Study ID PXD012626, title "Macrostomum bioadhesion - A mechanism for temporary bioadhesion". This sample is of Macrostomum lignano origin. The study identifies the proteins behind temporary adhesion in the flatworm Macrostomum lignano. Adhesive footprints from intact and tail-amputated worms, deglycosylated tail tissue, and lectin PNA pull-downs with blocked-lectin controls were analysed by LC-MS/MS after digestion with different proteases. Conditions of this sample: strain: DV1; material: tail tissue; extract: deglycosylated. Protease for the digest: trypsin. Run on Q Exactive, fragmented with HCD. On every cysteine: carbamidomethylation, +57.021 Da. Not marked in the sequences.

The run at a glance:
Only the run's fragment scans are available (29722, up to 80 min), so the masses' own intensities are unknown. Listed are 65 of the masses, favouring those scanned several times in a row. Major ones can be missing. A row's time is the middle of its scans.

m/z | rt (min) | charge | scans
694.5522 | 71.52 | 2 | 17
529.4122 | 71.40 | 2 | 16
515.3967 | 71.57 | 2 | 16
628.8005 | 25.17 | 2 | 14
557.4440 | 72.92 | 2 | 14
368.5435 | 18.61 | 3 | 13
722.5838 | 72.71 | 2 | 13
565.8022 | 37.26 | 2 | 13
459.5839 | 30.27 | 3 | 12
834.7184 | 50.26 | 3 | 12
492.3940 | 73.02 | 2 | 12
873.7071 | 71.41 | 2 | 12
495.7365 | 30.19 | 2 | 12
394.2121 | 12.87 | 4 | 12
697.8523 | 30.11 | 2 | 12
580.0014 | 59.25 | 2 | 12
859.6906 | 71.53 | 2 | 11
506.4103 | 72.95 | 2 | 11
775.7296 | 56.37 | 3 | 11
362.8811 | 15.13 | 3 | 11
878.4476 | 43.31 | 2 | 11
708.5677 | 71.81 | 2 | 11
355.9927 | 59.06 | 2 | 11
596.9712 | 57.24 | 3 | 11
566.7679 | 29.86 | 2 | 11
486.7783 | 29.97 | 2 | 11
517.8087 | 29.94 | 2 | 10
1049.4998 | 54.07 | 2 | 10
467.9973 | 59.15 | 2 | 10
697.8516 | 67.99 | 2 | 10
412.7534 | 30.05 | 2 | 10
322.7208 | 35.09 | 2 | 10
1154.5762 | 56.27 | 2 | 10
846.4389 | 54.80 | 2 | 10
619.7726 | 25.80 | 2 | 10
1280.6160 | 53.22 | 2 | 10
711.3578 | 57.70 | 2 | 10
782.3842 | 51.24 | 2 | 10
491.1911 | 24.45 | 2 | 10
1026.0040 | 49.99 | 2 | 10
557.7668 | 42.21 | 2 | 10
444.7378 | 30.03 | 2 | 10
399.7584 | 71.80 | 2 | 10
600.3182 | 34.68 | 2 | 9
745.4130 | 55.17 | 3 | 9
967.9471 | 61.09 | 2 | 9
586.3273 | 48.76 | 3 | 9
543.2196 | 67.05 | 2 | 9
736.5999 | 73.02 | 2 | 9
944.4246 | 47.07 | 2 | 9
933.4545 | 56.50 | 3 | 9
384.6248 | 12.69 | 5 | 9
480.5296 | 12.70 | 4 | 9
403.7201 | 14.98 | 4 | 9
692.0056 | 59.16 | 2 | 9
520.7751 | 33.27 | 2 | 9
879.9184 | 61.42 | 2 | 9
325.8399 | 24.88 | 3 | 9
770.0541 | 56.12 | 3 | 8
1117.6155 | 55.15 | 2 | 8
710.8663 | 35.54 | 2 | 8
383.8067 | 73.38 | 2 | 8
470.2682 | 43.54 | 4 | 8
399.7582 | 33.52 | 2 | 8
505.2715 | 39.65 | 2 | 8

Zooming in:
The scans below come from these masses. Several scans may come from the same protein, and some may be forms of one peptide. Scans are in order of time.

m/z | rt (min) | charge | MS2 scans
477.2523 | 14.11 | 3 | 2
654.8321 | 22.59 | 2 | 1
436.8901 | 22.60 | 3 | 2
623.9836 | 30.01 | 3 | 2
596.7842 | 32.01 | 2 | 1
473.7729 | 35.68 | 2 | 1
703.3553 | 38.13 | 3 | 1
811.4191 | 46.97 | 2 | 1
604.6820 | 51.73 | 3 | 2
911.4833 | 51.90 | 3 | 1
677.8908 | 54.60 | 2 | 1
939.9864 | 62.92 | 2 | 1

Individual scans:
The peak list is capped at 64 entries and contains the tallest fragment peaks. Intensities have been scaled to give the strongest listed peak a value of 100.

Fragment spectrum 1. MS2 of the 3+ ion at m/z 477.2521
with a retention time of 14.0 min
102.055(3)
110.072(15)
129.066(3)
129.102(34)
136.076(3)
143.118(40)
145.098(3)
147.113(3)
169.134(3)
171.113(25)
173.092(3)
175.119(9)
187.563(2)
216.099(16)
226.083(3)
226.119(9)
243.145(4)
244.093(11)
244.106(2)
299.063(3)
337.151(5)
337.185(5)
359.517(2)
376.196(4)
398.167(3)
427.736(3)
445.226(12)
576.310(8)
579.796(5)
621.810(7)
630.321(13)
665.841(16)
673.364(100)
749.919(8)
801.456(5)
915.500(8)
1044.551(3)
Suggested sequence: VATNENKPVTNSR
Certainty: very strong, 99%
Also possible: none in contention
Peaks accounted for: immonium E (102.055) | a(2) (143.118) | AT-CO internal (145.098) | b(2) (171.113) | AT internal (173.092) | y(1) (175.119) | TN internal (216.099) | NE-H2O internal (226.083) | NK internal (243.145) | NE internal (244.093) | y(6)^2 (337.185) | y(3) (376.196) | y(5) (576.310) | y(10)^2 (579.796) | y(11)-NH3^2 (621.810) | y(11)^2 (630.321) | y(12)^2 (665.841) | y(6) (673.364) | y(7) (801.456) | y(8) (915.500) | y(9) (1044.551)

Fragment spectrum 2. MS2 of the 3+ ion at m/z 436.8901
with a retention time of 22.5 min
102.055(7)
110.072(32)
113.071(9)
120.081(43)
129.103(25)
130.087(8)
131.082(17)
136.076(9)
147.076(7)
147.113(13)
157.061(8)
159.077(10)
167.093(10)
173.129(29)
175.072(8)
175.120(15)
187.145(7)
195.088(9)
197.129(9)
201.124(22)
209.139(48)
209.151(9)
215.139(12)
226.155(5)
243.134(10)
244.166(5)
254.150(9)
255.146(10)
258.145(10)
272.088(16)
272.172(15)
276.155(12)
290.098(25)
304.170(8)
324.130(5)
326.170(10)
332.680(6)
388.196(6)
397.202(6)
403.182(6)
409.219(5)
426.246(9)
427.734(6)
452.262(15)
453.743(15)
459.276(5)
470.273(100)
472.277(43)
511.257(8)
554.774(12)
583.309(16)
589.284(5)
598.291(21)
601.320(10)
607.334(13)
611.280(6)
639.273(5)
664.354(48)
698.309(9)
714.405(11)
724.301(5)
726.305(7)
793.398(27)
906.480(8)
Suggested sequence: ISSDLEGHPTPR
Certainty: very strong, 99%
Also possible: none in contention
Peaks accounted for: immonium E (102.055) | immonium H (110.072) | SS-CO internal (147.076) | SS-H2O internal (157.061) | GH-CO internal (167.093) | a(2) (173.129) | SS internal (175.072) | y(1) (175.120) | GH internal (195.088) | b(2) (201.124) | LE-CO internal (215.139) | LE internal (243.134) | y(2)-NH3 (255.146) | SSD-H2O internal (272.088) | y(2) (272.172) | SSD internal (290.098) | y(5)^2 (304.170) | EGH internal (324.130) | y(6)^2 (332.680) | y(7)-H2O^2 (388.196) | y(7)^2 (397.202) | b(4) (403.182) | y(4)-H2O (452.262) | y(8)^2 (453.743) | y(4) (470.273) | y(9)^2 (511.257) | y(10)^2 (554.774) | y(11)-H2O^2 (589.284) | y(11)^2 (598.291) | y(5) (607.334) | y(6) (664.354) | y(7) (793.398) | y(8) (906.480)

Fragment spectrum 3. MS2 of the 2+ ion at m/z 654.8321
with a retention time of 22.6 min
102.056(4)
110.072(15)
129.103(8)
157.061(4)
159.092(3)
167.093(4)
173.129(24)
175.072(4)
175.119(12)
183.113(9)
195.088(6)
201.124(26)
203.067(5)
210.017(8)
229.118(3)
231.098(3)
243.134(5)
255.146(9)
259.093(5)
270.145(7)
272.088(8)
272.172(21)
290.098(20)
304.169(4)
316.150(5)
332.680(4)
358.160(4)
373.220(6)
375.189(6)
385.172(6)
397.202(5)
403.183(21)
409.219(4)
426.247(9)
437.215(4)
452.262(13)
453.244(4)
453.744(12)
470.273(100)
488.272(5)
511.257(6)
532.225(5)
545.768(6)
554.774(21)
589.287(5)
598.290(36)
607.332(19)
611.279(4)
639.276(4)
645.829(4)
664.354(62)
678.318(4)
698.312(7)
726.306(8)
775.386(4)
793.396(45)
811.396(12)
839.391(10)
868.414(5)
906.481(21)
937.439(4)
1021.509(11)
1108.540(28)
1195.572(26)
Same neutral mass as scan 2, in a different charge state and at about the same time. Recurring here: scan 2's y(6)^2, y(7), y(7)^2, y(8), y(8)^2, y(9)^2, y(10)^2 and y(11)^2.
Suggested sequence: ISSDLEGHPTPR
Certainty: very strong, 99%
Also possible: none in contention
Peaks accounted for: immonium E (102.056) | immonium H (110.072) | SS-H2O internal (157.061) | GH-CO internal (167.093) | a(2) (173.129) | SS internal (175.072) | y(1) (175.119) | b(2)-H2O (183.113) | GH internal (195.088) | b(2) (201.124) | SD internal (203.067) | DL internal (229.118) | LE internal (243.134) | y(2)-NH3 (255.146) | b(3)-H2O (270.145) | SSD-H2O internal (272.088) | y(2) (272.172) | SSD internal (290.098) | SDL internal (316.150) | y(6)^2 (332.680) | DLE internal (358.160) | y(3) (373.220) | a(4) (375.189) | b(4)-H2O (385.172) | y(7)^2 (397.202) | b(4) (403.183) | LEGH internal (437.215) | y(4)-H2O (452.262) | y(4)-NH3 (453.244) | y(8)^2 (453.744) | y(4) (470.273) | y(9)^2 (511.257) | y(10)-H2O^2 (545.768) | y(10)^2 (554.774) | y(11)-H2O^2 (589.287) | y(11)^2 (598.290) | y(5) (607.332) | prec-H2O^2 (645.829) | y(6) (664.354) | y(7)-H2O (775.386) | y(7) (793.396) | a(8) (811.396) | b(8) (839.391) | y(8) (906.481) | y(9) (1021.509) | y(10) (1108.540) | y(11) (1195.572)

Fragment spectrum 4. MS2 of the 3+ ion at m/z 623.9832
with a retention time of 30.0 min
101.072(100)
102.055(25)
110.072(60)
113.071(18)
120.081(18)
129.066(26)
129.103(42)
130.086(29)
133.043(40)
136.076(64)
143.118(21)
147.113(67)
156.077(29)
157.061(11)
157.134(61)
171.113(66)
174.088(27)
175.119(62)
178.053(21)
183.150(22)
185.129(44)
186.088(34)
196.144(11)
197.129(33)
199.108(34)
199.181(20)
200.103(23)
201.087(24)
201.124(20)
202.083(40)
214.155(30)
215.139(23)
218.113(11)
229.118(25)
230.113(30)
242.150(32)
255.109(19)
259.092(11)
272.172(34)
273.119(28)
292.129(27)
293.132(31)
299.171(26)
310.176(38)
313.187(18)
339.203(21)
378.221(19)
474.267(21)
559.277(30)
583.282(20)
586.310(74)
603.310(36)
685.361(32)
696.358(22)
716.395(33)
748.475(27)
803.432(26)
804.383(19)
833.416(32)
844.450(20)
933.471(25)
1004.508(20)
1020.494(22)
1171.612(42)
Suggested sequence: LGQSDPTPLQHSAEVYK
Certainty: very strong, 99%
Also possible: none in contention
Peaks accounted for: immonium Q (101.072) | immonium E (102.055) | immonium H (110.072) | y(1)-H2O (129.103) | y(1)-NH3 (130.086) | immonium Y (136.076) | a(2) (143.118) | y(1) (147.113) | b(2) (171.113) | GQS-H2O internal (255.109) | GQS internal (273.119) | b(3) (299.171) | y(2) (310.176) | PLQ internal (339.203) | y(10)^2 (586.310) | y(12)^2 (685.361) | y(6) (696.358) | y(7) (833.416) | b(10)-NH3 (1020.494) | y(10) (1171.612)

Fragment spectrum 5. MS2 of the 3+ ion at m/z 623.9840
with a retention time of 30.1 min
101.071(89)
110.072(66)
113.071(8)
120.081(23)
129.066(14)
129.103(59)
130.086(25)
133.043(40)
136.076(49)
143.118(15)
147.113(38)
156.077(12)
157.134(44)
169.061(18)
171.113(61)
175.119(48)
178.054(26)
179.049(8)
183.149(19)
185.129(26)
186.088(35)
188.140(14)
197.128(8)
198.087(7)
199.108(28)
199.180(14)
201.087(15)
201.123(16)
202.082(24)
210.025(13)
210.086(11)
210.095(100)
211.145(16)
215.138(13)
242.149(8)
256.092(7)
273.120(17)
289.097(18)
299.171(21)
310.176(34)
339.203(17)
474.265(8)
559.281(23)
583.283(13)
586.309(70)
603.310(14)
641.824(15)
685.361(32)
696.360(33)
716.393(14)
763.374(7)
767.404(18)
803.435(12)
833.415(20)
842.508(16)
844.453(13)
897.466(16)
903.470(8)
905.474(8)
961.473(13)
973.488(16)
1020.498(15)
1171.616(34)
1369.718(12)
The same precursor as scan 4 and at about the same time. Shared peaks include scan 4's b(3), y(1), y(2), y(6), y(7), y(10), y(10)^2 and y(12)^2.
Suggested sequence: LGQSDPTPLQHSAEVYK
Certainty: very strong, 99%
Also possible: none in contention
Peaks accounted for: immonium Q (101.071) | immonium H (110.072) | y(1)-H2O (129.103) | y(1)-NH3 (130.086) | immonium Y (136.076) | a(2) (143.118) | y(1) (147.113) | b(2) (171.113) | GQS internal (273.120) | b(3) (299.171) | y(2) (310.176) | PLQ internal (339.203) | y(10)^2 (586.309) | y(12)^2 (685.361) | y(6) (696.360) | y(7) (833.415) | y(8) (961.473) | b(10)-NH3 (1020.498) | y(10) (1171.616) | y(12) (1369.718)

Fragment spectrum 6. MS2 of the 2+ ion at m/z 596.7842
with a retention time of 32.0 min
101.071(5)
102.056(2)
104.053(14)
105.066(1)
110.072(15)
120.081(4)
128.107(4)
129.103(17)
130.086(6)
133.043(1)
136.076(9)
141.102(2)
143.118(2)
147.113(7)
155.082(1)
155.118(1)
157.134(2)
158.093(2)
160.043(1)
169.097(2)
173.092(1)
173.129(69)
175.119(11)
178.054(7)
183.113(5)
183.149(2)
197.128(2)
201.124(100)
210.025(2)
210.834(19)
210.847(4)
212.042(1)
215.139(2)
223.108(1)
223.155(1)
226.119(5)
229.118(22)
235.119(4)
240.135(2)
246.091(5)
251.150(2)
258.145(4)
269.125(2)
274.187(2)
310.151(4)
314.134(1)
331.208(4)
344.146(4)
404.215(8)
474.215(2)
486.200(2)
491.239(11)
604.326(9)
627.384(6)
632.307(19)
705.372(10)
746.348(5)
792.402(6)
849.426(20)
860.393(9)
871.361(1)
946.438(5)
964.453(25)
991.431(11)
Suggested sequence: DLDGSTICGVR
Certainty: very strong, 99%
Also possible: none in contention
Peaks accounted for: immonium C(cam) (133.043) | y(1)-NH3 (158.093) | y(1) (175.119) | TI-H2O internal (197.128) | a(2) (201.124) | TI internal (215.139) | b(2) (229.118) | y(2) (274.187) | y(3) (331.208) | b(3) (344.146) | y(4)-NH3 (474.215) | y(4) (491.239) | y(5) (604.326) | y(6) (705.372) | y(7) (792.402) | y(8) (849.426) | y(9)-H2O (946.438) | y(9) (964.453)

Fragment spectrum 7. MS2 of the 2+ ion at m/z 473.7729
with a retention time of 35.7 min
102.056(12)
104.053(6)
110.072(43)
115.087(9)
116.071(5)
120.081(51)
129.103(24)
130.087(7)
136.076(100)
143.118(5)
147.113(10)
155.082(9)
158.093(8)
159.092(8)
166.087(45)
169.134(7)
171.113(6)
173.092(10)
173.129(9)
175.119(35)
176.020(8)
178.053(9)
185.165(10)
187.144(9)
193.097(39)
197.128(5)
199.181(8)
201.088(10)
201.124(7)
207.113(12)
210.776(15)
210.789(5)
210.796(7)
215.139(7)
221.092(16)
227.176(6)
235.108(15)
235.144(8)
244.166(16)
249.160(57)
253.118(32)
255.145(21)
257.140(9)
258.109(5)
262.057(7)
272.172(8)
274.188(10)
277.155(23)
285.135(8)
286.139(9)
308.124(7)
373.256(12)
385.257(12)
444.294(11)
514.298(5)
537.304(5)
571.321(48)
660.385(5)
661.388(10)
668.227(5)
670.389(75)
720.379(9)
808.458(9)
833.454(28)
Suggested sequence: IYVGELPR
Certainty: very strong, 99%
Also possible: none in contention
Peaks accounted for: immonium E (102.056) | immonium Y (136.076) | y(1)-NH3 (158.093) | y(1) (175.119) | a(2) (249.160) | y(2)-NH3 (255.145) | y(2) (272.172) | b(2) (277.155) | VGE internal (286.139) | y(3) (385.257) | y(4) (514.298) | y(5) (571.321) | y(6) (670.389) | y(7) (833.454)

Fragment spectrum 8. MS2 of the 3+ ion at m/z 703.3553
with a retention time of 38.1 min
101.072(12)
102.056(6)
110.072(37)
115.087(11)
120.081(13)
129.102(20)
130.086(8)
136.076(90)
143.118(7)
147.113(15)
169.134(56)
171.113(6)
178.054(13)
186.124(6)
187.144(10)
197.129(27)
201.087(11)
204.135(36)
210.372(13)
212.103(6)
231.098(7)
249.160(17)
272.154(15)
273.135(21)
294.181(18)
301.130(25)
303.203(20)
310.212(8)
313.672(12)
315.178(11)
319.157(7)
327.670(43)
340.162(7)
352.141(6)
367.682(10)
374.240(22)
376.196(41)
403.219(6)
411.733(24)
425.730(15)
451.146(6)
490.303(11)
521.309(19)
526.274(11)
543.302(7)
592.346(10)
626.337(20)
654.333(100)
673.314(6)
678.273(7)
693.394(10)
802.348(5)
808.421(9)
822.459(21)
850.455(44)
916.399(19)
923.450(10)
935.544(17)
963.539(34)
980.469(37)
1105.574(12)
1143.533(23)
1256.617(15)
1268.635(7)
Suggested sequence: TGRPNQPVLYGDDTAFAVGK with an M+2 precursor
Certainty: strong, 90%
Also possible: none in contention
Peaks accounted for: immonium Q (101.072) | immonium F (120.081) | y(1)-H2O (129.102) | y(1)-NH3 (130.086) | immonium Y (136.076) | AV-CO internal (143.118) | y(1) (147.113) | PV-CO internal (169.134) | AV internal (171.113) | y(2)-H2O (186.124) | PV internal (197.129) | y(2) (204.135) | PN internal (212.103) | y(3) (303.203) | PVL internal (310.212) | b(3) (315.178) | b(6)-NH3^2 (319.157) | b(6)^2 (327.670) | PNQ internal (340.162) | b(7)-NH3^2 (367.682) | y(4) (374.240) | b(7)^2 (376.196) | b(8)^2 (425.730) | YGDD internal (451.146) | y(5) (521.309) | b(5) (526.274) | y(6) (592.346) | a(6) (626.337) | b(6) (654.333) | y(7) (693.394) | y(8) (808.421) | a(8) (822.459) | b(8) (850.455) | y(9) (923.450) | a(9) (935.544) | b(9) (963.539) | y(10) (980.469) | y(11) (1143.533) | y(12) (1256.617)

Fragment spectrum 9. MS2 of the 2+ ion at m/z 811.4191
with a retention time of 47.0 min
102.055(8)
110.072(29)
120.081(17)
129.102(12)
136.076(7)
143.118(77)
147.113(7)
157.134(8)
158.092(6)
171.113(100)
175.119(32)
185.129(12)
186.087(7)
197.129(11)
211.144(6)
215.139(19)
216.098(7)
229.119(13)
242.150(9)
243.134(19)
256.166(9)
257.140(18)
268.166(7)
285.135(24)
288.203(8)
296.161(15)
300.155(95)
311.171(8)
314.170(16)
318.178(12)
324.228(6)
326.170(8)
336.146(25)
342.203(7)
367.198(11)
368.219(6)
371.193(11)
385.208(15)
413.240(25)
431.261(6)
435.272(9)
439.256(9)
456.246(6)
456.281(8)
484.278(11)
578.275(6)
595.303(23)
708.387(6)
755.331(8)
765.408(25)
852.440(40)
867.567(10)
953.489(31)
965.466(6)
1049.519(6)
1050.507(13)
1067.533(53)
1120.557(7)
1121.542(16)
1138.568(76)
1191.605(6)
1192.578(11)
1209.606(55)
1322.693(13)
Suggested sequence: AVELAANTSGICFIR
Certainty: strong, 90%
Also possible: none in contention
Peaks accounted for: immonium E (102.055) | immonium F (120.081) | a(2) (143.118) | LA-CO internal (157.134) | y(1)-NH3 (158.092) | b(2) (171.113) | y(1) (175.119) | LA internal (185.129) | AN internal (186.087) | EL-CO internal (215.139) | NT internal (216.098) | VE internal (229.119) | EL internal (243.134) | LAA internal (256.166) | y(2) (288.203) | ELA-H2O internal (296.161) | b(3) (300.155) | ELA internal (314.170) | VEL internal (342.203) | ELAA internal (385.208) | b(4) (413.240) | y(3) (435.272) | a(5) (456.281) | b(5) (484.278) | y(4)-NH3 (578.275) | y(4) (595.303) | y(5) (708.387) | y(6) (765.408) | y(7) (852.440) | y(8) (953.489) | y(9)-H2O (1049.519) | y(9)-NH3 (1050.507) | y(9) (1067.533) | y(10)-H2O (1120.557) | y(10)-NH3 (1121.542) | y(10) (1138.568) | y(11)-H2O (1191.605) | y(11)-NH3 (1192.578) | y(11) (1209.606) | y(12) (1322.693)

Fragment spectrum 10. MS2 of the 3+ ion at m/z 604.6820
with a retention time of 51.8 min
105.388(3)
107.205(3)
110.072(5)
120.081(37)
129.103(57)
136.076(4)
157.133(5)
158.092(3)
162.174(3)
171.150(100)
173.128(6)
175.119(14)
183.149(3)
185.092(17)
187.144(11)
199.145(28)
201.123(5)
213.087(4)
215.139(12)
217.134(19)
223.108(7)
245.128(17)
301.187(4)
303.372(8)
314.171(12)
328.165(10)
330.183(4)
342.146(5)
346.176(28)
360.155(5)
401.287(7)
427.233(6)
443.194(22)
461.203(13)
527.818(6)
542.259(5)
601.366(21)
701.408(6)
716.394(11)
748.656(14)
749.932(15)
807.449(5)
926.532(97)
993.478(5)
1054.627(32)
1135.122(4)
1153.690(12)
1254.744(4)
Suggested sequence: VVDPFTVKPIDAELLR
Certainty: very strong, 99%
Also possible: none in contention
Peaks accounted for: immonium F (120.081) | y(1)-NH3 (158.092) | a(2) (171.150) | TV-CO internal (173.128) | y(1) (175.119) | DP-CO internal (185.092) | b(2) (199.145) | TV internal (201.123) | DP internal (213.087) | PF-CO internal (217.134) | PF internal (245.128) | y(5)^2 (301.187) | b(3) (314.171) | PFT-H2O internal (328.165) | PFT internal (346.176) | DPF internal (360.155) | y(3) (401.287) | DPFT internal (461.203) | y(9)^2 (527.818) | y(5) (601.366) | y(12)^2 (701.408) | y(6) (716.394) | y(13)^2 (749.932) | y(14)^2 (807.449) | y(8) (926.532) | y(9) (1054.627) | y(10) (1153.690) | y(11) (1254.744)

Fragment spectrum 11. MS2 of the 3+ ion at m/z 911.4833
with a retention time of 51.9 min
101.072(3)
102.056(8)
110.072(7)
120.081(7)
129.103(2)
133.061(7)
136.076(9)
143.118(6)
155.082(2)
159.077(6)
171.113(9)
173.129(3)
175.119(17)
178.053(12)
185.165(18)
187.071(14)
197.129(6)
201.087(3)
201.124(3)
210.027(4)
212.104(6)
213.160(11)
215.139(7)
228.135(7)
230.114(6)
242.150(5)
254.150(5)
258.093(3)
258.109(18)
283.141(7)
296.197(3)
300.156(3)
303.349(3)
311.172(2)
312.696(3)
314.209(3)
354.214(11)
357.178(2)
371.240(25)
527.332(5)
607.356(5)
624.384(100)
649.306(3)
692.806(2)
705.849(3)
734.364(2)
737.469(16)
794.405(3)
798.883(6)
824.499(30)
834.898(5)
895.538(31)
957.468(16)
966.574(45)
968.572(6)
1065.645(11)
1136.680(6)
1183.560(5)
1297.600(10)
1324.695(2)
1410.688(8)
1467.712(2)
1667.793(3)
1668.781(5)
Suggested sequence: VLTVEDHYPEGGLGEAVAASLPGVPVR
Certainty: very strong, 99%
Also possible: none in contention
Peaks accounted for: immonium E (102.056) | immonium H (110.072) | immonium Y (136.076) | GL-CO internal (143.118) | PG internal (155.082) | AS internal (159.077) | GL internal (171.113) | TV-CO internal (173.129) | y(1) (175.119) | a(2) (185.165) | EG internal (187.071) | VP internal (197.129) | EA internal (201.087) | TV internal (201.124) | AAS-H2O internal (212.104) | b(2) (213.160) | LT internal (215.139) | GGL internal (228.135) | AAS internal (230.114) | AVA internal (242.150) | PGV internal (254.150) | GEA internal (258.109) | b(3)-H2O (296.197) | LGE internal (300.156) | y(6)^2 (312.696) | b(3) (314.209) | y(3)-NH3 (354.214) | EGGL internal (357.178) | y(3) (371.240) | y(5) (527.332) | y(6)-NH3 (607.356) | y(6) (624.384) | b(12)^2 (649.306) | b(13)^2 (705.849) | b(14)^2 (734.364) | y(7) (737.469) | b(7) (794.405) | b(15)^2 (798.883) | y(8) (824.499) | y(9) (895.538) | b(8) (957.468) | y(10) (966.574) | y(11) (1065.645) | y(12) (1136.680) | b(10) (1183.560) | b(12) (1297.600) | b(13) (1410.688) | b(14) (1467.712) | b(16) (1667.793)

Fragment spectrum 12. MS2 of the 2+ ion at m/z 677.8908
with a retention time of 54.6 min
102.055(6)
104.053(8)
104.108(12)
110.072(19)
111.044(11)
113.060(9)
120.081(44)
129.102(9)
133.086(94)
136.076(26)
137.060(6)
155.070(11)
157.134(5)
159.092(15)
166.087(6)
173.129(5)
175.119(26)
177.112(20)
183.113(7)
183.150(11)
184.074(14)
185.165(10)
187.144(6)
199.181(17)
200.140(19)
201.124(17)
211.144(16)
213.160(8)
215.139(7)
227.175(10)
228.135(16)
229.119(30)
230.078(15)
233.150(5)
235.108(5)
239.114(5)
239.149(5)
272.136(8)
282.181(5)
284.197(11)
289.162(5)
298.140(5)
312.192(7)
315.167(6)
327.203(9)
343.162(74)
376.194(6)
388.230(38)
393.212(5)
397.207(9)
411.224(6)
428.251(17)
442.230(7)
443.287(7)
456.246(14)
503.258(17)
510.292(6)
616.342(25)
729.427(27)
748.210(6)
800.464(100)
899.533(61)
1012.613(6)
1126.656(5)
Suggested sequence: LDNLVAILDVNR
Certainty: very strong, 99%
Also possible: none in contention
Peaks accounted for: y(1) (175.119) | LV-CO internal (185.165) | IL-CO internal (199.181) | NL-CO internal (200.140) | a(2) (201.124) | LV internal (213.160) | IL internal (227.175) | NL internal (228.135) | b(2) (229.119) | DN internal (230.078) | y(2)-NH3 (272.136) | LVA internal (284.197) | y(2) (289.162) | a(3) (315.167) | NLV internal (327.203) | b(3) (343.162) | y(3) (388.230) | a(4) (428.251) | DNLV internal (442.230) | b(4) (456.246) | y(4) (503.258) | y(5) (616.342) | y(6) (729.427) | y(7) (800.464) | y(8) (899.533) | y(9) (1012.613) | y(10) (1126.656)

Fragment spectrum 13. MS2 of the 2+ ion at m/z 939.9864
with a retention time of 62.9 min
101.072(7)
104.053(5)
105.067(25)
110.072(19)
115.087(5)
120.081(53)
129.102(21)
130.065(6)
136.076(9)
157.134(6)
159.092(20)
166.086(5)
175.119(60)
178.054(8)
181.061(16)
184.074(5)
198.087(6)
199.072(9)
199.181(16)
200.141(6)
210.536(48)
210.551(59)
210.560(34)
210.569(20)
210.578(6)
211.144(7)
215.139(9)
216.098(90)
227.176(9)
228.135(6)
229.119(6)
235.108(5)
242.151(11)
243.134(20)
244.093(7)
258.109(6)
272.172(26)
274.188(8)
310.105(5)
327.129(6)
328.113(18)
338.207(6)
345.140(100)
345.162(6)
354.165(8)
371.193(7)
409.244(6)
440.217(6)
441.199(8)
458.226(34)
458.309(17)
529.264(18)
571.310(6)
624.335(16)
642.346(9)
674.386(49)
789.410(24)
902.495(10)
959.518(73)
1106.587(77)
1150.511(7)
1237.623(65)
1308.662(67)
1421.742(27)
Suggested sequence: SQELLAMFGIDSEAIVR
Certainty: very strong, 99%
Also possible: none in contention
Peaks accounted for: immonium Q (101.072) | immonium M (104.053) | immonium F (120.081) | y(1) (175.119) | b(2)-H2O (198.087) | b(2)-NH3 (199.072) | LL-CO internal (199.181) | EL-CO internal (215.139) | b(2) (216.098) | LL internal (227.176) | ID internal (229.119) | EL internal (243.134) | QE internal (258.109) | y(2) (274.188) | b(3)-H2O (327.129) | b(3)-NH3 (328.113) | b(3) (345.140) | QEL internal (371.193) | b(4)-H2O (440.217) | b(4)-NH3 (441.199) | b(4) (458.226) | y(4) (458.309) | b(5) (571.310) | b(6)-H2O (624.335) | b(6) (642.346) | y(6) (674.386) | y(7) (789.410) | y(8) (902.495) | y(9) (959.518) | y(10) (1106.587) | y(11) (1237.623) | y(12) (1308.662) | y(13) (1421.742)

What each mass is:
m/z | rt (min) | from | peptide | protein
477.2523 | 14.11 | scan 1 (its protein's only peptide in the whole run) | VATNENKPVTNSR | YTH domain-containing protein (A0A267FJL4) (rests on one peptide)
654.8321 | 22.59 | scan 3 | ISSDLEGHPTPR | transketolase (A0A267FS13)
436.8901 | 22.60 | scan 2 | ISSDLEGHPTPR | transketolase (A0A267FS13)
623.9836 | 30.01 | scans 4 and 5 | LGQSDPTPLQHSAEVYK | transketolase (A0A267FS13)
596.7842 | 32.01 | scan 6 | DLDGSTICGVR | CCHC-type domain-containing protein (A0A1I8FY02)
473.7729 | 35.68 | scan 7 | IYVGELPR | CCHC-type domain-containing protein (A0A1I8FY02)
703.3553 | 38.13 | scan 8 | TGRPNQPVLYGDDTAFAVGK with an M+2 precursor | transketolase (A0A267FS13)
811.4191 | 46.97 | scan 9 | AVELAANTSGICFIR | transketolase (A0A267FS13)
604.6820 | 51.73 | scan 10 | VVDPFTVKPIDAELLR | transketolase (A0A267FS13)
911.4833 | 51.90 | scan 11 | VLTVEDHYPEGGLGEAVAASLPGVPVR | transketolase (A0A267FS13)
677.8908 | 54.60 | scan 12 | LDNLVAILDVNR | transketolase (A0A267FS13)
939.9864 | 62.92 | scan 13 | SQELLAMFGIDSEAIVR | transketolase (A0A267FS13)

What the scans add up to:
- Scans 2, 3, 4, 5, 8, 9, 10, 11, 12 and 13: 8 peptides of transketolase (BOX15_Mlig009967g1, A0A267FS13). These scans cover residues 59-70, 131-159, 421-455, 495-510, 520-546 and 559-575 of its 582 residues.
- Scans 6 and 7: 2 peptides of CCHC-type domain-containing protein (A0A1I8FY02). These scans cover residues 381-388 and 434-444 of its 594 residues.